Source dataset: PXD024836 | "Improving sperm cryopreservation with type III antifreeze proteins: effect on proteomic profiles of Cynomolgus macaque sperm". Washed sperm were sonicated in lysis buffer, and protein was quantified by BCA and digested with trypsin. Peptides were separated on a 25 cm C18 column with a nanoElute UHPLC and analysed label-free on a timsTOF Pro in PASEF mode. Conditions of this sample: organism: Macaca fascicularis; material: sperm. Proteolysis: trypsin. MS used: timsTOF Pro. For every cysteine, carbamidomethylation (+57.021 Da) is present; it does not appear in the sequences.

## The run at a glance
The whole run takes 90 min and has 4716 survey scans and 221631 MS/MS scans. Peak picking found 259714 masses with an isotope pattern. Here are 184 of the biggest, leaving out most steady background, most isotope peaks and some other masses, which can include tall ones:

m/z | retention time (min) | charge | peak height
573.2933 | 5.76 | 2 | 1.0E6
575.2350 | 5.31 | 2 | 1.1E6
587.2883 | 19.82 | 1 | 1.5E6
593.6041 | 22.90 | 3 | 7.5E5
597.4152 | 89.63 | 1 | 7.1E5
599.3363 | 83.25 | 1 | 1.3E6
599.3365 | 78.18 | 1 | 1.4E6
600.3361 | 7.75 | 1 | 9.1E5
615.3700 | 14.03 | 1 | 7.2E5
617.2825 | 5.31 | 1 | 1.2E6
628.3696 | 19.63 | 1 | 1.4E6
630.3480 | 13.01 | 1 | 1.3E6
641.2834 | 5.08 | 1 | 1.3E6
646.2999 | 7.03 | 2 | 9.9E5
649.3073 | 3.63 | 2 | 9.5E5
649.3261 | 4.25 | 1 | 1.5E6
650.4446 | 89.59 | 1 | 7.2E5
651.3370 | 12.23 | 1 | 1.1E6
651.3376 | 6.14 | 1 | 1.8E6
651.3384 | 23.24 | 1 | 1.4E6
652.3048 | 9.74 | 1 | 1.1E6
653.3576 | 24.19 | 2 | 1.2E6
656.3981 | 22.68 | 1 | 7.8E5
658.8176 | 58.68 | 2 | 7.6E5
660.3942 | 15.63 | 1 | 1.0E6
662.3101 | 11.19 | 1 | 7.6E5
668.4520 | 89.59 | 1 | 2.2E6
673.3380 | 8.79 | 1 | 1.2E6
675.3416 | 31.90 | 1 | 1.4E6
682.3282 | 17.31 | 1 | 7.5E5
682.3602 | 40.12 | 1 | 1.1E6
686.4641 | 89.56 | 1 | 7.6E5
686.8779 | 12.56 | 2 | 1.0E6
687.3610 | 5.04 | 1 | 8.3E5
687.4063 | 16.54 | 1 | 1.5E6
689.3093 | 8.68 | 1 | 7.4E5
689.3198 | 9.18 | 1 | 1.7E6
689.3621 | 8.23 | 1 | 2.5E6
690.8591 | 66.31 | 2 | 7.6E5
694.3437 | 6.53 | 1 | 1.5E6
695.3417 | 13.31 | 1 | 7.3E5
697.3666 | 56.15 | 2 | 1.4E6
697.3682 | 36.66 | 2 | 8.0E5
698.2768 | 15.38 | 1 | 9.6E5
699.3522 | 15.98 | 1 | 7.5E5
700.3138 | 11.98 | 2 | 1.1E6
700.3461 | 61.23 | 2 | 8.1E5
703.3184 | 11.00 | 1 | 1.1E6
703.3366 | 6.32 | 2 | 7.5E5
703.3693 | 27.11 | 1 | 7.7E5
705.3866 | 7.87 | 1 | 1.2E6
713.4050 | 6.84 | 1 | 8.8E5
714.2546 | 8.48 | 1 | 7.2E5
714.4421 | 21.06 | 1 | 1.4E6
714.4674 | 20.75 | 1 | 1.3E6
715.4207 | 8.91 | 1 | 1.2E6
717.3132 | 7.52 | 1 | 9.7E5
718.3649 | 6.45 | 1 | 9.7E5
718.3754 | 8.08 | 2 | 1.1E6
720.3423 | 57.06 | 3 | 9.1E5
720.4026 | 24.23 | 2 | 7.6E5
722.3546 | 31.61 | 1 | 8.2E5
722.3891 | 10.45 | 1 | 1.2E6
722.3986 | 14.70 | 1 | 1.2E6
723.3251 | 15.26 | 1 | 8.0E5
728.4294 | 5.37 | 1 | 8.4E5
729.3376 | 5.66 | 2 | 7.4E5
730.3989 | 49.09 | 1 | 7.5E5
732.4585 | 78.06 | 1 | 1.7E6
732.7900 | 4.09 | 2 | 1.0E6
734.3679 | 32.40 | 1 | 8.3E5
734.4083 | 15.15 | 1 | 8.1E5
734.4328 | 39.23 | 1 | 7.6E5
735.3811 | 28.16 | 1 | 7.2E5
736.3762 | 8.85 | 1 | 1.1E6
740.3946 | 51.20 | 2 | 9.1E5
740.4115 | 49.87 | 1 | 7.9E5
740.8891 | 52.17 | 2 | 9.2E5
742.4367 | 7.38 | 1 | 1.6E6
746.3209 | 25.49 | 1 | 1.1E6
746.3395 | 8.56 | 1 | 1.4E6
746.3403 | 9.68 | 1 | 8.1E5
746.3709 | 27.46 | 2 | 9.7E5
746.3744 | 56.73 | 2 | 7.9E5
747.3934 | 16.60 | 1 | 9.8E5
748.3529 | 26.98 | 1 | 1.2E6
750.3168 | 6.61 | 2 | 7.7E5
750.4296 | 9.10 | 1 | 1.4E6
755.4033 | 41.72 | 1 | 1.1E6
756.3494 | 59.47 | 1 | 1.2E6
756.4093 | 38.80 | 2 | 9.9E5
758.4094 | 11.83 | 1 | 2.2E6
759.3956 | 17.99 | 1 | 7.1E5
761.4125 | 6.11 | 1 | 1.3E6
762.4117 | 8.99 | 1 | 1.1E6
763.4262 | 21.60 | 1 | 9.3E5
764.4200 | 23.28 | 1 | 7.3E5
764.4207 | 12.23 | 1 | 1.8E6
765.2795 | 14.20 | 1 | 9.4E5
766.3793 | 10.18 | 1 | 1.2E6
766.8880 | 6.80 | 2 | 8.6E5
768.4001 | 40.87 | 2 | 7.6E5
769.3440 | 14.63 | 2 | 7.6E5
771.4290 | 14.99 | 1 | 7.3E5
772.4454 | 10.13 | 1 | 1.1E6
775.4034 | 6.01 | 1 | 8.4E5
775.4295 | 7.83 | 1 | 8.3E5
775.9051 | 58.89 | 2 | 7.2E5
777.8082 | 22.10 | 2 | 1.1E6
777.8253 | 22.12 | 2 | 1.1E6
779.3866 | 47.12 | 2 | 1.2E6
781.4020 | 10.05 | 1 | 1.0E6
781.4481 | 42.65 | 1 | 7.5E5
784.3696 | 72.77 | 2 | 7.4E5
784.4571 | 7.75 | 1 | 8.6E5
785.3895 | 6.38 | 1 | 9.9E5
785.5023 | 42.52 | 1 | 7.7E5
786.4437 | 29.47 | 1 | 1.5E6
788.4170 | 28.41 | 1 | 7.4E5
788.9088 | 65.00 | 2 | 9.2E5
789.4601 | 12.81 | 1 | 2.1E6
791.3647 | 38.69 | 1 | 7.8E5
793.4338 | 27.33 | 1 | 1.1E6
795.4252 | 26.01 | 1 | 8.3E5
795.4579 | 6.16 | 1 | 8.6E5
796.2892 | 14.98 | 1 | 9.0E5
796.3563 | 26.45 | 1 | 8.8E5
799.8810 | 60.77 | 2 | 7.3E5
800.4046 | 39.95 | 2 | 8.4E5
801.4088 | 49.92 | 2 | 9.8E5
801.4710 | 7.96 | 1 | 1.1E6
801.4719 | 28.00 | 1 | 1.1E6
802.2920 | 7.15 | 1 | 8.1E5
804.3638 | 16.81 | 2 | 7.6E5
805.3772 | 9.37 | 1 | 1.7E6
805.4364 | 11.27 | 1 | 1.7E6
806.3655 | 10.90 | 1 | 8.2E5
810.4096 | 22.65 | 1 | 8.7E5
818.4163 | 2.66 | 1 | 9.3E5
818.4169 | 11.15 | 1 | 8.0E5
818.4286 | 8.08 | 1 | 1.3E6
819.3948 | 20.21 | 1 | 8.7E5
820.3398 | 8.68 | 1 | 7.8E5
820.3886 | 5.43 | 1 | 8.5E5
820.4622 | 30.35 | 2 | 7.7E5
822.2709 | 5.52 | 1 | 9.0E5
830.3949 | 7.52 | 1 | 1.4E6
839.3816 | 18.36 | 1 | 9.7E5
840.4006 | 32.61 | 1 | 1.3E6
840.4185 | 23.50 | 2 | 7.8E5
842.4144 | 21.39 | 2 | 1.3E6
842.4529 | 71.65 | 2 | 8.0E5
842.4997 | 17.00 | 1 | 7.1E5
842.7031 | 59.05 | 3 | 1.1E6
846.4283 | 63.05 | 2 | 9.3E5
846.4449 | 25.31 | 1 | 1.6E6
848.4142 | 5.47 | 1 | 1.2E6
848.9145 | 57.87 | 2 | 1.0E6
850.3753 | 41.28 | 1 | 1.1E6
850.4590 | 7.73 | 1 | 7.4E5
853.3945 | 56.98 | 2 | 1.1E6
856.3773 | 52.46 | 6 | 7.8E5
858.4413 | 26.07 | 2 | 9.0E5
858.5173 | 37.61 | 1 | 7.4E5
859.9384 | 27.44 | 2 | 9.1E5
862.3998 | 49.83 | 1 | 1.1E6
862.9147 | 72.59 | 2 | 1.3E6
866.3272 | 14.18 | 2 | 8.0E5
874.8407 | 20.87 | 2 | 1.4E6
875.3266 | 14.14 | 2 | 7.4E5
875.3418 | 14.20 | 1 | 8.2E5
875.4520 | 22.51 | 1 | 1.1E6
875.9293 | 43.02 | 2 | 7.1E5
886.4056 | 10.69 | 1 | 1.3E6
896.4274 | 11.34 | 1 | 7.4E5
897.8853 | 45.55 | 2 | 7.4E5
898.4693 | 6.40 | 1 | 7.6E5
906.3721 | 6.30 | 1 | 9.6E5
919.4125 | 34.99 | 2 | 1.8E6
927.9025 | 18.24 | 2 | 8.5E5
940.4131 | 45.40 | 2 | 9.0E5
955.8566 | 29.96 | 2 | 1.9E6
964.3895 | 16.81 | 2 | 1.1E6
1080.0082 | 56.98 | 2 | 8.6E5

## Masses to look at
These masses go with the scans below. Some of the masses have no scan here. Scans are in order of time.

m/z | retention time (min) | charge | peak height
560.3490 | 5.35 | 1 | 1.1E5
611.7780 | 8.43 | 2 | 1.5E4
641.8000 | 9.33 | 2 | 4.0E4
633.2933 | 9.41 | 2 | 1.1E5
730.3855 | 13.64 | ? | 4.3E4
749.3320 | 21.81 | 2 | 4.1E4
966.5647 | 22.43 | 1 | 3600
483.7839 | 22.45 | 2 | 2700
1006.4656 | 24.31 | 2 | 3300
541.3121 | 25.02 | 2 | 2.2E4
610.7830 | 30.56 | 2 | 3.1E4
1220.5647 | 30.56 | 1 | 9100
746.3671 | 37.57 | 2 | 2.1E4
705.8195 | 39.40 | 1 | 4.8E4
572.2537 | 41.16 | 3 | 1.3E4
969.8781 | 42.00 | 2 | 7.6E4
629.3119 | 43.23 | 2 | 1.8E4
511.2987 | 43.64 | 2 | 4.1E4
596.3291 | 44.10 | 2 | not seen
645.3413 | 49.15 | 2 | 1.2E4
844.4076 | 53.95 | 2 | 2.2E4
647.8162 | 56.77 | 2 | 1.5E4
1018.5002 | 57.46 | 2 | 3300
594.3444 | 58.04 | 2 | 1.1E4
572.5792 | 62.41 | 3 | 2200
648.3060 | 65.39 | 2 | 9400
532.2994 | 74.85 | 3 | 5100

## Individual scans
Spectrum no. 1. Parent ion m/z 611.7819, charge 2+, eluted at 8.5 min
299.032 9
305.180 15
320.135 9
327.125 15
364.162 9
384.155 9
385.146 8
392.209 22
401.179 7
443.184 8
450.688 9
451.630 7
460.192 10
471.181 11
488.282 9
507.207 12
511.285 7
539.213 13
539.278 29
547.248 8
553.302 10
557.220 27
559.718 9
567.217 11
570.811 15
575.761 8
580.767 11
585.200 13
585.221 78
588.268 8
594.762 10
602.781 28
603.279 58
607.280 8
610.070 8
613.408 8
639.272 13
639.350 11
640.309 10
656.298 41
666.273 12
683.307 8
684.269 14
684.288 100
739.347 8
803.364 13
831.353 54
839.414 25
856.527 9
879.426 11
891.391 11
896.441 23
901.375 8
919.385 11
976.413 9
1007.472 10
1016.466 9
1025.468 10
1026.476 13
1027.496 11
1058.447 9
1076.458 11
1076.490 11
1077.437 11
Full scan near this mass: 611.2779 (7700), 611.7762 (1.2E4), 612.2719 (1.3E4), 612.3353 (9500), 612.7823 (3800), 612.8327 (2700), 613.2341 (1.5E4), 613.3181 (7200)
Ion assignments: 305.180 y_3, 327.125 b_3, 384.155 b_4, 392.209 y_4, 443.184 a_5, 471.181 b_5, 539.278 y_5, 567.217 b_6-H2O, 585.221 b_6, 602.781 parent-H2O²⁺, 603.279 parent-NH3²⁺, 656.298 a_7, 666.273 b_7-H2O, 684.288 b_7, 803.364 a_8, 831.353 b_8, 839.414 y_8, 879.426 y_9-NH3, 896.441 y_9, 901.375 b_9-NH3, 1007.472 y_10-H2O, 1025.468 y_10, 1026.476 y_10+i, 1058.447 b_11-H2O, 1076.458 b_11, 1076.490 y_11-H2O
Leading candidate: QS(-18.01)EGSNVFSGTK
Posterior probability: 65%
Competing matches: QSE(-18.01)GSNVFSGTK 25%

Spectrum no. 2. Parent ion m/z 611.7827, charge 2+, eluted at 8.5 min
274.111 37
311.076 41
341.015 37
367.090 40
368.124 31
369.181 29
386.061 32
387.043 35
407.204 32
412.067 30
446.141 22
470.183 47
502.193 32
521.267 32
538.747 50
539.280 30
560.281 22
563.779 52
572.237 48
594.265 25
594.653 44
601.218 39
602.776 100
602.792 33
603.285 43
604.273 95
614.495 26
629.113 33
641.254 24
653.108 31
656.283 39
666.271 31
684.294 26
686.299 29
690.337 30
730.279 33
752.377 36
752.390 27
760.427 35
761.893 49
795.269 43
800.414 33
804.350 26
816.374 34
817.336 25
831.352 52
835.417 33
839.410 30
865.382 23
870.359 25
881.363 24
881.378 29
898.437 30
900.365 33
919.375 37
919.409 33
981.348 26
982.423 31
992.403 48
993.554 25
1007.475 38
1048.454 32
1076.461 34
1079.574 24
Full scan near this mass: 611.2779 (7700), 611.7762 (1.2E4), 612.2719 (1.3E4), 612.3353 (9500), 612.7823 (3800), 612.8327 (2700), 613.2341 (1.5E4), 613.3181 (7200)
Ion assignments: 521.267 y_5-H2O, 538.747 y_11-H2O²⁺, 539.280 y_5, 602.776 parent-H2O²⁺, 684.294 b_7, 752.390 y_7, 831.352 b_8, 1007.475 y_10, 1076.461 b_11
Leading candidate: QSE(-18.01)GSNVFSGTK
Posterior probability: 65%
Competing matches: QSEGS(-18.01)NVFSGTK 15%; QS(-18.01)EGSNVFSGTK 10%; anything else 10%

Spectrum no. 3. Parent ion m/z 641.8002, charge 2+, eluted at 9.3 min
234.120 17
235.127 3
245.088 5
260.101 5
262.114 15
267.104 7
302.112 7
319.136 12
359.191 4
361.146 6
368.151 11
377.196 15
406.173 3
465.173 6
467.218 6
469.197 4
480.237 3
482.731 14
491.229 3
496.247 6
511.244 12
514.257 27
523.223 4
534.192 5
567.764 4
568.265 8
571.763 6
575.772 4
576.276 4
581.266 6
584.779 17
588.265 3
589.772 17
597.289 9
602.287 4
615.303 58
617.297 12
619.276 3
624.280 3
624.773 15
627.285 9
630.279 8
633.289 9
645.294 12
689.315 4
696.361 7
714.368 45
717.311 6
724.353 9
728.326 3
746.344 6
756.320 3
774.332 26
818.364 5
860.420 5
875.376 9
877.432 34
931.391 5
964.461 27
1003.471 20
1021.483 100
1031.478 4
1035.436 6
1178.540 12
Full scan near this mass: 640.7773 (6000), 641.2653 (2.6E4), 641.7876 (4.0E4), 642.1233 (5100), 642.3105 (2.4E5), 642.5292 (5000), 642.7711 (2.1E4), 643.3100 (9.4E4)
Ion assignments: 234.120 a_2, 245.088 b_2-NH3, 262.114 b_2, 267.104 HE internal, 302.112 b_3-NH3, 319.136 b_3, 359.191 y_3-H2O, 368.151 THE internal, 377.196 y_3, 406.173 b_4, 467.218 VTHE internal, 469.197 THET internal, 482.731 y_8²⁺, 496.247 y_4-H2O, 511.244 y_9²⁺, 514.257 y_4, 575.772 y_10-H2O²⁺, 576.276 y_10-NH3²⁺, 584.779 y_10²⁺, 597.289 y_5-H2O, 615.303 y_5, 633.289 parent-NH3²⁺, 696.361 y_6-H2O, 714.368 y_6, 860.420 y_7-NH3, 877.432 y_7, 964.461 y_8, 1003.471 y_9-H2O, 1021.483 y_9, 1035.436 b_9
Leading candidate: NFGSYVTHETK
Posterior probability: 99%

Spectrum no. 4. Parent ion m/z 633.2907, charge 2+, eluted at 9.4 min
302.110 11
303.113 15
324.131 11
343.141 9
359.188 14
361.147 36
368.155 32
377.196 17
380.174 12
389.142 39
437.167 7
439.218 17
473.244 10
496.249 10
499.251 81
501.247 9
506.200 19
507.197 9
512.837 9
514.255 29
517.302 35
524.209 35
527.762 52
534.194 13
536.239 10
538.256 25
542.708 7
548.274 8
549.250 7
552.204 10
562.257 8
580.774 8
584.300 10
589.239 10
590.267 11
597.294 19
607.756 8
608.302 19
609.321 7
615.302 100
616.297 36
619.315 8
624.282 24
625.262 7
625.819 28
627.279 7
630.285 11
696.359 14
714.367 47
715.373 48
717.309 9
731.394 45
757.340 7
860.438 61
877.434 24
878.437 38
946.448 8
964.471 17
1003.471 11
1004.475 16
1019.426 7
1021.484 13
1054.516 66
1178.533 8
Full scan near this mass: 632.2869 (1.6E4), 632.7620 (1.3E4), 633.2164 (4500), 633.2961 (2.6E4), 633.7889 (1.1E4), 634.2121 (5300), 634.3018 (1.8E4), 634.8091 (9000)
Against scan 3, the neutral mass is about 17.02 Da lighter. Shared peaks include that scan's y_3, y_4, y_5, y_6, y_7, y_8 and y_9. Shifted by that mass: scan 3's b_3 to 302.110.
Ion assignments: 302.110 b_3, 359.188 y_3-H2O, 361.147 a_4, 368.155 THE internal, 377.196 y_3, 389.142 b_4, 439.218 y_7²⁺, 496.249 y_4-H2O, 514.255 y_4, 524.209 a_5, 534.194 b_5-H2O, 552.204 b_5, 597.294 y_5-H2O, 615.302 y_5, 624.282 parent-H2O²⁺, 696.359 y_6-H2O, 714.367 y_6, 877.434 y_7, 946.448 y_8-H2O, 964.471 y_8, 1003.471 y_9-H2O, 1021.484 y_9
Leading candidate: N(-17.03)FGSYVTHETK
Posterior probability: 75%
Competing matches: anything else 25%

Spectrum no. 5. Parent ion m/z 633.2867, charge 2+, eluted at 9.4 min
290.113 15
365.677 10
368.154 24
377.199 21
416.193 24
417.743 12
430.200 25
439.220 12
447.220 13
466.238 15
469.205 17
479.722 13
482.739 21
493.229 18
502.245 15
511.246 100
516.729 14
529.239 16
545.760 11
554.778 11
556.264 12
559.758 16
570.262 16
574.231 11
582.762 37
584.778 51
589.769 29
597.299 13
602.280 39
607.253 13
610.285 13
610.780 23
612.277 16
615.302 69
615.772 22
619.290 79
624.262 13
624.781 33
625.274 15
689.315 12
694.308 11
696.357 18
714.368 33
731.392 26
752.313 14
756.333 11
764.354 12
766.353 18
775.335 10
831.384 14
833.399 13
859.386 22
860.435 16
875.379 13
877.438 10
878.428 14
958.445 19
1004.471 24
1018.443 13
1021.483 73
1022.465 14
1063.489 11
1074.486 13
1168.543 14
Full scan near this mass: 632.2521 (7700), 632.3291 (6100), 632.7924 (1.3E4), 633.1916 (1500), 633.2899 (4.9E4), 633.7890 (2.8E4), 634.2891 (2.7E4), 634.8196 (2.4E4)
Against scan 3, this peptide measures about 17.03 Da lighter. The peaks in common include scan 3's y_3, y_5, y_6, y_7, y_8²⁺, y_9, y_9²⁺ and y_10²⁺.
Ion assignments: 368.154 THE internal, 377.199 y_3, 439.220 y_7²⁺, 482.739 y_8²⁺, 502.245 y_9-H2O²⁺, 511.246 y_9²⁺, 584.778 y_10²⁺, 597.299 y_5-H2O, 615.302 y_5, 624.781 parent-NH3²⁺, 696.357 y_6-H2O, 714.368 y_6, 752.313 b_7, 877.438 y_7, 1004.471 y_9-NH3, 1021.483 y_9, 1168.543 y_10
Leading candidate: N(-17.03)FGSYVTHETK
Posterior probability: 90%

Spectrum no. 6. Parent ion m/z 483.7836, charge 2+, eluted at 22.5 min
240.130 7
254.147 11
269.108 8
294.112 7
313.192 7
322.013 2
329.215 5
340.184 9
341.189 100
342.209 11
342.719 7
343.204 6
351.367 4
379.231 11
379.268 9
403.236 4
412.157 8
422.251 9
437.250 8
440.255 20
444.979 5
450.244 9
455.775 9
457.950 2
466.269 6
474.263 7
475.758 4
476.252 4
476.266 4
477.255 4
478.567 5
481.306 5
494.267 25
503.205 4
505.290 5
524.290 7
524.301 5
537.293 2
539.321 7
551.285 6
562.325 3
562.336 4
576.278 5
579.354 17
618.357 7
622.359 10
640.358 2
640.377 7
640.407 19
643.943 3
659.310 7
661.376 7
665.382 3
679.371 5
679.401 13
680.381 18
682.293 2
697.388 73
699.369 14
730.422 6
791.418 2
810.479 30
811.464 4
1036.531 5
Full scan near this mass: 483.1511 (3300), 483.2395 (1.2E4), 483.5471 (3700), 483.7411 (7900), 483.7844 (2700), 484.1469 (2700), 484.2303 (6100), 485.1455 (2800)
Ion assignments: 341.189 y_3, 440.255 y_4, 539.321 y_5, 622.359 y_6-H2O, 640.377 y_6, 679.371 y_7-H2O, 697.388 y_7, 810.479 y_8
Leading candidate: GVLGTVVHGK
Posterior probability: 99%

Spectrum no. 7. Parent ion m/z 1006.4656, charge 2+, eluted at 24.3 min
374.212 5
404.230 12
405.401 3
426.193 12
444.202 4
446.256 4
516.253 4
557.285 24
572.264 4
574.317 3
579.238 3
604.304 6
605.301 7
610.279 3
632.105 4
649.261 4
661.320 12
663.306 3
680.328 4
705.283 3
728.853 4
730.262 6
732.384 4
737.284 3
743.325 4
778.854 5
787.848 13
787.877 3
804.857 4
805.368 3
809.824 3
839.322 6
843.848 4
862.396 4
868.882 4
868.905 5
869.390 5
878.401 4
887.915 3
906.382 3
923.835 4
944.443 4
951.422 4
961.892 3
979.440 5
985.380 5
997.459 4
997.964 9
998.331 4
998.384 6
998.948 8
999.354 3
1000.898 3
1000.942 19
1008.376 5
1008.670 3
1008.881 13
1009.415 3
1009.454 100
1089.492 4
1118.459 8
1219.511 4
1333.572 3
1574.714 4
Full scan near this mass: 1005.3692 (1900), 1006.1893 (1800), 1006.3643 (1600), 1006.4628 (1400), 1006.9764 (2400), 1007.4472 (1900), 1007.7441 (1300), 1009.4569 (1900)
Ion assignments: 374.212 y_3, 516.253 b_4-NH3, 604.304 y_5, 661.320 y_6, 663.306 b_5-NH3, 680.328 b_5, 906.382 b_7-NH3, 997.459 parent-H2O²⁺, 997.964 parent-NH3²⁺
Leading candidate: LYQQFNENNSIGETQAR
Posterior probability: 90%

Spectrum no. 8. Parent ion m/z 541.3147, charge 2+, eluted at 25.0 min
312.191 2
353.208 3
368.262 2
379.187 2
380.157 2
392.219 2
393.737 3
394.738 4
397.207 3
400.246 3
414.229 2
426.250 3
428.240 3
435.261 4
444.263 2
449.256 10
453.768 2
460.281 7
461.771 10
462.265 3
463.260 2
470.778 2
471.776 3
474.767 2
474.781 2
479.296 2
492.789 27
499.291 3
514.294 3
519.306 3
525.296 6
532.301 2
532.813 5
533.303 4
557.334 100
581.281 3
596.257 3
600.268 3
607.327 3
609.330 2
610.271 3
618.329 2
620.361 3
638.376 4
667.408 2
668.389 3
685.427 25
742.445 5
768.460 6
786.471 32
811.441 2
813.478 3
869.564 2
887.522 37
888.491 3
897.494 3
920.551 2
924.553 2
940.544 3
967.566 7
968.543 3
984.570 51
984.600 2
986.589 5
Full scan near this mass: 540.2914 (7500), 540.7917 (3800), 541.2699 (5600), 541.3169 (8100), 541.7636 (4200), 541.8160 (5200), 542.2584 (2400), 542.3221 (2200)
Ion assignments: 312.191 PLT internal, 393.737 y_7²⁺, 397.207 b_4, 435.261 y_8-H2O²⁺, 444.263 y_8²⁺, 460.281 y_4, 492.789 y_9²⁺, 525.296 b_5, 557.334 y_5, 638.376 PTTKPL internal, 685.427 y_6, 768.460 y_7-H2O, 786.471 y_7, 887.522 y_8, 984.570 y_9
Leading candidate: PPTTKPLTAR
Posterior probability: 99%

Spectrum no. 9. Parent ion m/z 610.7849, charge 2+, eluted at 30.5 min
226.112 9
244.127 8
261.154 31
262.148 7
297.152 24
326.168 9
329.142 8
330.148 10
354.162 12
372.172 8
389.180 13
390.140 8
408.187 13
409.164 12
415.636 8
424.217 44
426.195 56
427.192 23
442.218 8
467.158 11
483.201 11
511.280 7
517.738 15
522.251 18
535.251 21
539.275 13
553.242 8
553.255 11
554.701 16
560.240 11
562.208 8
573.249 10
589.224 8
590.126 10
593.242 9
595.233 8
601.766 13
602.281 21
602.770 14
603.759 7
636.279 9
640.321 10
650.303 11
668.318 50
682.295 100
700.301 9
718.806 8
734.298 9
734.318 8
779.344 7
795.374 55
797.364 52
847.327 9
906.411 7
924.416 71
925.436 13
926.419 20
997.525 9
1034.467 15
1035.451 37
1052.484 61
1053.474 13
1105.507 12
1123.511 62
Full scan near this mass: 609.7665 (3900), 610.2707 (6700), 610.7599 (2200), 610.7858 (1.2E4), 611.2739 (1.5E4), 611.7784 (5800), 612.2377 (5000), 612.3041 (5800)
Ion assignments: 244.127 y_2-NH3, 261.154 y_2, 297.152 b_3, 329.142 AQE internal, 354.162 ELE-H2O internal, 372.172 ELE internal, 408.187 b_4-H2O, 409.164 b_4-NH3, 424.217 y_3, 426.195 b_4, 511.280 a_5, 517.738 y_8-H2O²⁺, 522.251 b_5-NH3, 535.251 y_4-H2O, 539.275 b_5, 553.255 y_4, 602.281 parent-NH3²⁺, 640.321 a_6, 650.303 b_6-H2O, 668.318 b_6, 682.295 y_5, 779.344 b_7-H2O, 795.374 y_6, 797.364 b_7, 906.411 y_7-H2O, 924.416 y_7, 1034.467 y_8-H2O, 1035.451 y_8-NH3, 1052.484 y_8, 1105.507 y_9-H2O, 1123.511 y_9
Leading candidate: PAQELEEYNK
Posterior probability: 99%

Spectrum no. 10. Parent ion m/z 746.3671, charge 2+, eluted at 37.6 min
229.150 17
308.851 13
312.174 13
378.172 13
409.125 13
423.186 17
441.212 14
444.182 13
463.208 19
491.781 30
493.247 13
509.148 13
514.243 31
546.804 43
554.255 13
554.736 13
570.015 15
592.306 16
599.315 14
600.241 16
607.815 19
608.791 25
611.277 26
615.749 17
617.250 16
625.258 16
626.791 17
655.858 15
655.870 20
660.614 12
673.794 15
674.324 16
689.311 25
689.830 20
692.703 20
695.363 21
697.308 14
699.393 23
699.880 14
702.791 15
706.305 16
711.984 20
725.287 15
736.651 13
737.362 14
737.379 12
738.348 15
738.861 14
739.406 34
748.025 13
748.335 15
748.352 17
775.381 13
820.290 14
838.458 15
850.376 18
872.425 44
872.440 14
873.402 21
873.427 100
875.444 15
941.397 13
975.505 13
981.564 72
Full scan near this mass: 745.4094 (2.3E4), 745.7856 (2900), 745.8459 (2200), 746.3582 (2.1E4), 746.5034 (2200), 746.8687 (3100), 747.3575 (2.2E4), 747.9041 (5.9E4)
Ion assignments: 312.174 y_2, 674.324 y_5, 689.830 y_11²⁺, 737.362 parent-H2O²⁺, 775.381 y_6, 872.425 b_8-NH3, 872.440 y_7
Leading candidate: IYTNQPTAQYHR
Posterior probability: 55%
Competing matches: anything else 45%

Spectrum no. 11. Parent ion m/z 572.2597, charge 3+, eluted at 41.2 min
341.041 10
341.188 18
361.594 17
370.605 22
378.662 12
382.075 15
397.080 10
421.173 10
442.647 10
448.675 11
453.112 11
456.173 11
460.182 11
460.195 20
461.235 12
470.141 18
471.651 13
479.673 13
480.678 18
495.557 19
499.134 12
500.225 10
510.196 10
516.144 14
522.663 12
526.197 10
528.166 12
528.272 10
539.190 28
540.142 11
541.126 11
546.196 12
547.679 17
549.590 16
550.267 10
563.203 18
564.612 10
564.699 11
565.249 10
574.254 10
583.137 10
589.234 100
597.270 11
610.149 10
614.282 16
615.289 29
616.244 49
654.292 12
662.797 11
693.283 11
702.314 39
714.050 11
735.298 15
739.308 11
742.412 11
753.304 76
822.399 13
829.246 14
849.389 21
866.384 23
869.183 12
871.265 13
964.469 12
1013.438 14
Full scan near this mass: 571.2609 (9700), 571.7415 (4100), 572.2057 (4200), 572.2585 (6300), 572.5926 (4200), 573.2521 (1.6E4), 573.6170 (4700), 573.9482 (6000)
Ion assignments: 341.188 y_3, 460.195 b_4-H2O, 470.141 CDHG internal, 550.267 b_9²⁺, 589.234 b_5, 616.244 y_5, 702.314 b_6, 735.298 y_6-H2O, 753.304 y_6, 849.389 b_7, 866.384 y_7, 1013.438 y_8
Leading candidate: QMFAE(-18.01)LFLHCDHGK
Posterior probability: 35%
Competing matches: anything else 65%

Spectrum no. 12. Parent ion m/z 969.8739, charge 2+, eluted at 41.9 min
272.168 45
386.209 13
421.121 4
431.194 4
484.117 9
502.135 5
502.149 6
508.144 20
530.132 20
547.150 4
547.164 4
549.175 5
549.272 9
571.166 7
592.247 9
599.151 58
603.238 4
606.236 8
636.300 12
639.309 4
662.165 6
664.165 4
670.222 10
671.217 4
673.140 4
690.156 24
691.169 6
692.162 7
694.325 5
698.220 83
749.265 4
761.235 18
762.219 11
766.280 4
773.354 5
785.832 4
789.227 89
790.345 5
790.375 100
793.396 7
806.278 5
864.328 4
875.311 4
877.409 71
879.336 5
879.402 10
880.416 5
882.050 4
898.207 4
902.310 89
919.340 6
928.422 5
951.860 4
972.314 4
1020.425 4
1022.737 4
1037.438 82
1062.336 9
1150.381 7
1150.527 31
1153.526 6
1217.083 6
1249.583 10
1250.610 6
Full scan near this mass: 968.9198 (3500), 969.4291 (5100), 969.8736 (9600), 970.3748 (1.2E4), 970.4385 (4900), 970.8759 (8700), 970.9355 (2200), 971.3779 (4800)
Ion assignments: no assignments
Leading candidate: not identified

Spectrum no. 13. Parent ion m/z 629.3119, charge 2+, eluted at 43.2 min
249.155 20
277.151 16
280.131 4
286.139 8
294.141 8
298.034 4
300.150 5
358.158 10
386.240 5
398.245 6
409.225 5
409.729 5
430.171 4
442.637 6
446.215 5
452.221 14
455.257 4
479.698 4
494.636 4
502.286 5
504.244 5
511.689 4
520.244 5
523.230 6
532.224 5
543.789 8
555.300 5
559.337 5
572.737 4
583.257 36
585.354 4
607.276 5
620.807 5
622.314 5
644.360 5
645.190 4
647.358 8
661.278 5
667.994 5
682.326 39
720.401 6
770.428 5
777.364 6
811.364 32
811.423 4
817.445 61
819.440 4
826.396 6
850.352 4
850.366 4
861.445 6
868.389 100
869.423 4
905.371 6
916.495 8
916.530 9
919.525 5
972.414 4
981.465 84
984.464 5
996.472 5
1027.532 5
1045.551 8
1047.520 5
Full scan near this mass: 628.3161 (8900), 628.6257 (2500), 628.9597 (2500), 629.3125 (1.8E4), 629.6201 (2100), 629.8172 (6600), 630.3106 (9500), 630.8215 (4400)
Ion assignments: 249.155 a_2, 277.151 b_2, 300.150 IGE internal, 452.221 y_4, 583.257 y_5, 682.326 y_6, 811.364 y_7, 850.366 y_8-H2O, 868.389 y_8, 981.465 y_9
Leading candidate: YLIGEVMYGGR
Posterior probability: 99%

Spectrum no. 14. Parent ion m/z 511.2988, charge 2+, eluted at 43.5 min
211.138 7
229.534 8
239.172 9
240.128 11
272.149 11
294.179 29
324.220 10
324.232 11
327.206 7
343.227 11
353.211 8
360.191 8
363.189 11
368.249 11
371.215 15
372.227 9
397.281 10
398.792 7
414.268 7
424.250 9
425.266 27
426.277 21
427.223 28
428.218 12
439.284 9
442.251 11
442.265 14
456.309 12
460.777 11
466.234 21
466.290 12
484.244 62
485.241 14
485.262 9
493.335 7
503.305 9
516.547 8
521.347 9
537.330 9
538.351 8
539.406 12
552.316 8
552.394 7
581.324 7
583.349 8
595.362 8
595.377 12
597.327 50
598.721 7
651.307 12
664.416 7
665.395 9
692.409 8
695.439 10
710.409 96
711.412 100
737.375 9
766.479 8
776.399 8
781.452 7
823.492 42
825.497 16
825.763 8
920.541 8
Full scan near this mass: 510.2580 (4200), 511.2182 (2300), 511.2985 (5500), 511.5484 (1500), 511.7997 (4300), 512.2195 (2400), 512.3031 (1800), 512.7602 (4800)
Ion assignments: 294.179 b_3-H2O, 425.266 b_4, 427.223 y_4, 460.777 y_9²⁺, 466.234 y_5-H2O, 484.244 y_5, 538.351 b_5, 595.377 b_6, 597.327 y_6, 710.409 y_7, 823.492 y_8, 920.541 y_9
Leading candidate: TPILLGSLAH
Posterior probability: 99%

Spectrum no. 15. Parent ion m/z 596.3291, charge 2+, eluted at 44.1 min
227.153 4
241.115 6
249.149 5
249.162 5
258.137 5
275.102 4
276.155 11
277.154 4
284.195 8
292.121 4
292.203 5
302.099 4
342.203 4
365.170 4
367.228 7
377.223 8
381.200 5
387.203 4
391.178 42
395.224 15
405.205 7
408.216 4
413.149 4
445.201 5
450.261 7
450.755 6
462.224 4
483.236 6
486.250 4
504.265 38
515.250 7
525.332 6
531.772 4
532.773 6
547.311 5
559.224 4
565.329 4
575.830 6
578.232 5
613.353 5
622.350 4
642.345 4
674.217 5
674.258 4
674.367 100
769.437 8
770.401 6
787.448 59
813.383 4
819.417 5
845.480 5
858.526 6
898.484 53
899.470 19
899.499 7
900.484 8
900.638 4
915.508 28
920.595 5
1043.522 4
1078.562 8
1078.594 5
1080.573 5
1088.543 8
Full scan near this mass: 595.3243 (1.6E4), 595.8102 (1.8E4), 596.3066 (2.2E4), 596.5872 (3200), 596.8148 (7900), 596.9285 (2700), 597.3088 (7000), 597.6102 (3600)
Ion assignments: 249.162 a_2, 276.155 y_2, 277.154 b_2, 284.195 IGL internal, 342.203 LLD internal, 377.223 a_3, 387.203 b_3-H2O, 391.178 y_3, 405.205 b_3, 486.250 y_4-H2O, 504.265 y_4, 674.367 y_6, 769.437 y_7-H2O, 787.448 y_7, 898.484 y_8-NH3, 899.499 b_8-NH3, 915.508 y_8, 1078.562 y_9
Leading candidate: LYQIGLLDEK
Posterior probability: 99%

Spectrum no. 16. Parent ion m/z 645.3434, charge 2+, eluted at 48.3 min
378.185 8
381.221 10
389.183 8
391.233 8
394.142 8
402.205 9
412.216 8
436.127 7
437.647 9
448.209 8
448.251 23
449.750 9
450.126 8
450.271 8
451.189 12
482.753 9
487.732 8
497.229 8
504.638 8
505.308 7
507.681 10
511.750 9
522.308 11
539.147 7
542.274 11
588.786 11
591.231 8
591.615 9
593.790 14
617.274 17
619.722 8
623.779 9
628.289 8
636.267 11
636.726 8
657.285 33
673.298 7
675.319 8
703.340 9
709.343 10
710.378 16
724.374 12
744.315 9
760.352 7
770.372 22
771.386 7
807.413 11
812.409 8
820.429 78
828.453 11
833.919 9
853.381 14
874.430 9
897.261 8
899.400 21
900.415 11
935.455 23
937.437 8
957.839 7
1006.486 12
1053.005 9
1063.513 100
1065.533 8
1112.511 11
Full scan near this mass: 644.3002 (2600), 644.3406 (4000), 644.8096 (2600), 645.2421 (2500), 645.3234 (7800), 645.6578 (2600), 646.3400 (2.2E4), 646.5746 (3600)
Ion assignments: 391.233 y_3, 402.205 y_7-NH3²⁺, 448.251 y_4, 820.429 y_7, 935.455 y_8, 1006.486 y_9, 1063.513 y_10
Leading candidate: ILGADPQFGLMK
Posterior probability: 99%

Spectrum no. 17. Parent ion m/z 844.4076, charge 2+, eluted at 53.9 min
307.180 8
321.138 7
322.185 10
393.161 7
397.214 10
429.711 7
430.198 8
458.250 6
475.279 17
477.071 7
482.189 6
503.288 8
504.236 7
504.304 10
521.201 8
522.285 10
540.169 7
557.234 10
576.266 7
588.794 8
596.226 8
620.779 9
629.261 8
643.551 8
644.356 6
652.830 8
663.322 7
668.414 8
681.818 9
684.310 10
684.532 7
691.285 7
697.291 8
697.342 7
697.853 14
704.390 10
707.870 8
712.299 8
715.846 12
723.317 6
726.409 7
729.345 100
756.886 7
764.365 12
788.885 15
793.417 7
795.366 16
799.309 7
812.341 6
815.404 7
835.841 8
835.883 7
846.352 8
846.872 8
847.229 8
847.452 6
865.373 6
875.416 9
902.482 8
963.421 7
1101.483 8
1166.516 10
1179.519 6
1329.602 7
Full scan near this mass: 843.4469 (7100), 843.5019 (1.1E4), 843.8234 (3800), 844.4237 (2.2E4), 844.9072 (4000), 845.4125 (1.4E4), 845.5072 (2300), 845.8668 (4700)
Ion assignments: 397.214 y_3, 522.285 b_5, 1166.516 y_10
Leading candidate: PPVLDSDGSYFLYSK
Posterior probability: 25%
Competing matches: anything else 75%

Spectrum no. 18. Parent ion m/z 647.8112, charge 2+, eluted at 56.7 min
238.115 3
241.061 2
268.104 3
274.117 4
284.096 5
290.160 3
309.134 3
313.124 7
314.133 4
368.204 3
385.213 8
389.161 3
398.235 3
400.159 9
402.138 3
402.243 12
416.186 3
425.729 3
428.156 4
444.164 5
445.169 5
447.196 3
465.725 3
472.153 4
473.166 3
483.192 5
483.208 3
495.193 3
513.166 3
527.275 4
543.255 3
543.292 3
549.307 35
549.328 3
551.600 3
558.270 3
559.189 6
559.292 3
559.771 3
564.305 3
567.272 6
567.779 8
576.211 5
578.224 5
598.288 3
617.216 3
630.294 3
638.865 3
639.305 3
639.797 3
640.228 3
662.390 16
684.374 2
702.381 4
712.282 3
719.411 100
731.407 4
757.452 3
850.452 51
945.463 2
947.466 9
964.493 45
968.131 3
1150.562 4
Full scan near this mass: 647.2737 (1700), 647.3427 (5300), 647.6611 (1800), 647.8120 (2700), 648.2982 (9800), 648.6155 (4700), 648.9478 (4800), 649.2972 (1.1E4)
Ion assignments: 274.117 SW internal, 313.124 b_3-H2O, 385.213 y_3-NH3, 402.243 y_3, 425.729 y_7²⁺, 428.156 b_4-NH3, 549.307 y_4, 559.189 b_5-NH3, 567.272 y_9-NH3²⁺, 576.211 b_5, 639.305 parent-NH3²⁺, 662.390 y_5, 702.381 y_6-NH3, 719.411 y_6, 850.452 y_7, 947.466 y_8-NH3, 964.493 y_8, 1150.562 y_9
Leading candidate: GSWNMGIFLNR
Posterior probability: 99%

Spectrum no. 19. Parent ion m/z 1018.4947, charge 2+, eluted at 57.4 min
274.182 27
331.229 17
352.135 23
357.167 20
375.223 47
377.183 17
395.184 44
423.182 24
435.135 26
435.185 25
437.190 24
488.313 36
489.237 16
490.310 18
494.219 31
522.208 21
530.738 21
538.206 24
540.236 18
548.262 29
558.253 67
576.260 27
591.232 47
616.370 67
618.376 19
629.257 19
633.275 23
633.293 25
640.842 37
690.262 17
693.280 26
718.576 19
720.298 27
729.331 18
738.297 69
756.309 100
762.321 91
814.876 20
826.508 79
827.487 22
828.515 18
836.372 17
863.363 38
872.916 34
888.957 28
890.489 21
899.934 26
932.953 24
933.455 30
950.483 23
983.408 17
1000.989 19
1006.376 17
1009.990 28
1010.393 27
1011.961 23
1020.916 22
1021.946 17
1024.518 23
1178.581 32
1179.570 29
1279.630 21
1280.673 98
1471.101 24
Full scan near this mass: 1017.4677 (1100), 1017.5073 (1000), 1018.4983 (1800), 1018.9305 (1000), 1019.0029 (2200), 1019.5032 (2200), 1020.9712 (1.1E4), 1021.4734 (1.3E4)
Ion assignments: 274.182 y_2, 375.223 y_3, 435.185 b_4, 488.313 y_4, 494.219 a_5, 522.208 b_5, 591.232 b_6-H2O, 616.370 y_5, 640.842 y_11²⁺, 738.297 b_7-H2O, 756.309 b_7, 826.508 y_7, 1009.990 parent-NH3²⁺, 1280.673 y_11
Leading candidate: ATDFSSFPENNPIQITVR
Posterior probability: 90%

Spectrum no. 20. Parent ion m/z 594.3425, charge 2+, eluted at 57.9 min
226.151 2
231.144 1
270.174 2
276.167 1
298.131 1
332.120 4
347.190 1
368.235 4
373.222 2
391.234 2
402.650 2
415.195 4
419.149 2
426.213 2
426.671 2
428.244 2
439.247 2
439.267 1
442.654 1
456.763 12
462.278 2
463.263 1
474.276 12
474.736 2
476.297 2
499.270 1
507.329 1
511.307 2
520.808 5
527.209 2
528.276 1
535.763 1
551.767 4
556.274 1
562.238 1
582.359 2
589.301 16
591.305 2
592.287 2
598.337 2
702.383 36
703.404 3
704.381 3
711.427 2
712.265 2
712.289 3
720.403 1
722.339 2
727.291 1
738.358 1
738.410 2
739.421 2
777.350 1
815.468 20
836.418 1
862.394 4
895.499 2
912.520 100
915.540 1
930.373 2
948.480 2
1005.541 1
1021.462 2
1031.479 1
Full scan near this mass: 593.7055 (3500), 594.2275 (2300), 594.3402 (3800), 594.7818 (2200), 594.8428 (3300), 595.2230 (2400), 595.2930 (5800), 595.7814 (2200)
Ion assignments: 226.151 KP internal, 276.167 b_2, 373.222 b_3, 415.195 LDW internal, 439.247 PLLD internal, 456.763 y_7²⁺, 474.276 y_3, 520.808 y_8²⁺, 528.276 LLDW internal, 582.359 b_5-NH3, 589.301 y_4, 702.383 y_5, 738.410 PLLDWL internal, 815.468 y_6, 895.499 y_7-NH3, 912.520 y_7
Leading candidate: FKPLLDWLR
Posterior probability: 99%

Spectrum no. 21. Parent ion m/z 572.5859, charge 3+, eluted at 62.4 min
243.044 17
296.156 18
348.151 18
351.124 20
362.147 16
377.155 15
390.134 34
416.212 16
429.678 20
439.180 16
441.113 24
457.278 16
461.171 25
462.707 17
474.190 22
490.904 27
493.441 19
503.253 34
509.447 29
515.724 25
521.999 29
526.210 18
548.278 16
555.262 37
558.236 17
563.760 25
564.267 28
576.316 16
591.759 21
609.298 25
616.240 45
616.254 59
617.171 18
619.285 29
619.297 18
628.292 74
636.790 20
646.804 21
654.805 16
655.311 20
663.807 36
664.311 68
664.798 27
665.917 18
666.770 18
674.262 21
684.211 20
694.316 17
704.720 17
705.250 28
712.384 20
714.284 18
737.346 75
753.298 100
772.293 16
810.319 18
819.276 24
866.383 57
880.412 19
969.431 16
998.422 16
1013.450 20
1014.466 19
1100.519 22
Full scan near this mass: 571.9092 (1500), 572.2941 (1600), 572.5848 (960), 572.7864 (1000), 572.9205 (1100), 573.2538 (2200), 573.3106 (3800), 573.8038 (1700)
Ion assignments: 348.151 FAE internal, 362.147 a_3, 377.155 y_6²⁺, 555.262 y_9-NH3²⁺, 616.254 y_5, 619.297 y_10-H2O²⁺, 628.292 y_10²⁺, 654.805 y_11-H2O²⁺, 655.311 y_11-NH3²⁺, 663.807 y_11²⁺, 737.346 y_12²⁺, 753.298 y_6, 866.383 y_7, 1013.450 y_8, 1100.519 b_9
Leading candidate: (-17.03)-QMFAELFLHCDHGK
Posterior probability: 99%

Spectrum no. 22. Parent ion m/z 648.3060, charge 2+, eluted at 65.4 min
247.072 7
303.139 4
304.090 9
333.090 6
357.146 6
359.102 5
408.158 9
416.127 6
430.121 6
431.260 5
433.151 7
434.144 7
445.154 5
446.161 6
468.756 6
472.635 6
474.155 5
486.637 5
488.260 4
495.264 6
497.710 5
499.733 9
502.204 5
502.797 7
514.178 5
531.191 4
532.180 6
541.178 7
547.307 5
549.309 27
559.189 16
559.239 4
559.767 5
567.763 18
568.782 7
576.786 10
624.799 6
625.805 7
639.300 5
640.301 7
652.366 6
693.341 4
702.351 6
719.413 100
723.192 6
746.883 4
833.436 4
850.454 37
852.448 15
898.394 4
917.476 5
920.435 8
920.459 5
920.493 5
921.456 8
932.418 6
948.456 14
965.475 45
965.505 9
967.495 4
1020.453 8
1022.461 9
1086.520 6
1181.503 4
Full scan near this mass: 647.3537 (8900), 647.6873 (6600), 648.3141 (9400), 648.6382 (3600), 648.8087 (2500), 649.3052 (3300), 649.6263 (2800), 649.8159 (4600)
Compared with scan 18, the neutral mass is about 0.99 Da heavier. Shared peaks include that scan's y_4, y_6 and y_7. Moved by the same mass: that scan's y_8 to 965.475.
Ion assignments: 247.072 N(+0.98)M internal, 303.139 a_3, 431.260 GIFL internal, 433.151 WN(+0.98)M internal, 446.161 b_4, 549.309 y_4, 559.189 b_5-H2O, 567.763 y_9-NH3²⁺, 639.300 parent-H2O²⁺, 719.413 y_6, 833.436 y_7-NH3, 850.454 y_7, 948.456 y_8-NH3, 965.475 y_8
Leading candidate: GSWN(+0.98)MGIFLNR
Posterior probability: 80%
Competing matches: anything else 20%

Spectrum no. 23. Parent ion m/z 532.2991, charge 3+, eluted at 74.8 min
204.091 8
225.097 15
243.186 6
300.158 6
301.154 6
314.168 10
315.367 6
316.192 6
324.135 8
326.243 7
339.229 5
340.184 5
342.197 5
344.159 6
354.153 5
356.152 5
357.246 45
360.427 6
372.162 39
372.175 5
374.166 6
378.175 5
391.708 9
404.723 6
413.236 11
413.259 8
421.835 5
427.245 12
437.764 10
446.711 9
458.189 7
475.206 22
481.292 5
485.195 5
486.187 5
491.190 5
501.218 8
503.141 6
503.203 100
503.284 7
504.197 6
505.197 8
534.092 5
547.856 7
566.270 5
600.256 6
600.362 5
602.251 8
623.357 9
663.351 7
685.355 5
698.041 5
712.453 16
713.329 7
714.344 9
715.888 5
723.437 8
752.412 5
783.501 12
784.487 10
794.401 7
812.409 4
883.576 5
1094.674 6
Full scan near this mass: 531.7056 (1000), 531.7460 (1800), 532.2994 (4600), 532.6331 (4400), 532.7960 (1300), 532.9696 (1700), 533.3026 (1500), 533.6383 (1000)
Ion assignments: 225.097 b_2, 314.168 AEL internal, 354.153 b_3-H2O, 357.246 y_3, 372.162 b_3, 413.236 IVAE internal, 475.206 a_4, 485.195 b_4-H2O, 503.203 b_4, 600.256 b_5, 712.453 y_6, 713.329 b_6, 715.888 b_13-H2O²⁺, 783.501 y_7, 794.401 b_7-H2O, 812.409 b_7
Leading candidate: HSFMPIVAELIPLK
Posterior probability: 99%

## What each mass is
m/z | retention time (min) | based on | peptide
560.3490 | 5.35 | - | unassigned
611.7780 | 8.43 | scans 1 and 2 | QSE(-18.01)GSNVFSGTK (site uncertain)
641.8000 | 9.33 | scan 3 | NFGSYVTHETK
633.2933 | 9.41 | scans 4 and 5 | N(-17.03)FGSYVTHETK
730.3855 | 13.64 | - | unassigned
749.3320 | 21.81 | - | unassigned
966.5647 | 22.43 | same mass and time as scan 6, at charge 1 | GVLGTVVHGK
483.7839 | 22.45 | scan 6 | GVLGTVVHGK
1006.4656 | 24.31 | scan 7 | LYQQFNENNSIGETQAR
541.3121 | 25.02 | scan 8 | PPTTKPLTAR
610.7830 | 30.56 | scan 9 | PAQELEEYNK
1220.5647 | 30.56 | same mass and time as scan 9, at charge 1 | PAQELEEYNK
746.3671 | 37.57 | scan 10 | IYTNQPTAQYHR (uncertain)
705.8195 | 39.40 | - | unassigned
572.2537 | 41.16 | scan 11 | QMFAE(-18.01)LFLHCDHGK (only a guess)
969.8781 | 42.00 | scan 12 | unassigned
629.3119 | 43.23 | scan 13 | YLIGEVMYGGR
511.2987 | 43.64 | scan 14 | TPILLGSLAH
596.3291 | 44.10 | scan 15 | LYQIGLLDEK
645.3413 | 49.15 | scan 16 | ILGADPQFGLMK
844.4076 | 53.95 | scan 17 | PPVLDSDGSYFLYSK (only a guess)
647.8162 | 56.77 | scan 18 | GSWNMGIFLNR
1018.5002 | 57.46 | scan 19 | ATDFSSFPENNPIQITVR
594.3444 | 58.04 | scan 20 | FKPLLDWLR
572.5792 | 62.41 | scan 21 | (-17.03)-QMFAELFLHCDHGK
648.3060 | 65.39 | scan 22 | GSWN(+0.98)MGIFLNR (uncertain)
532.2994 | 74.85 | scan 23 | HSFMPIVAELIPLK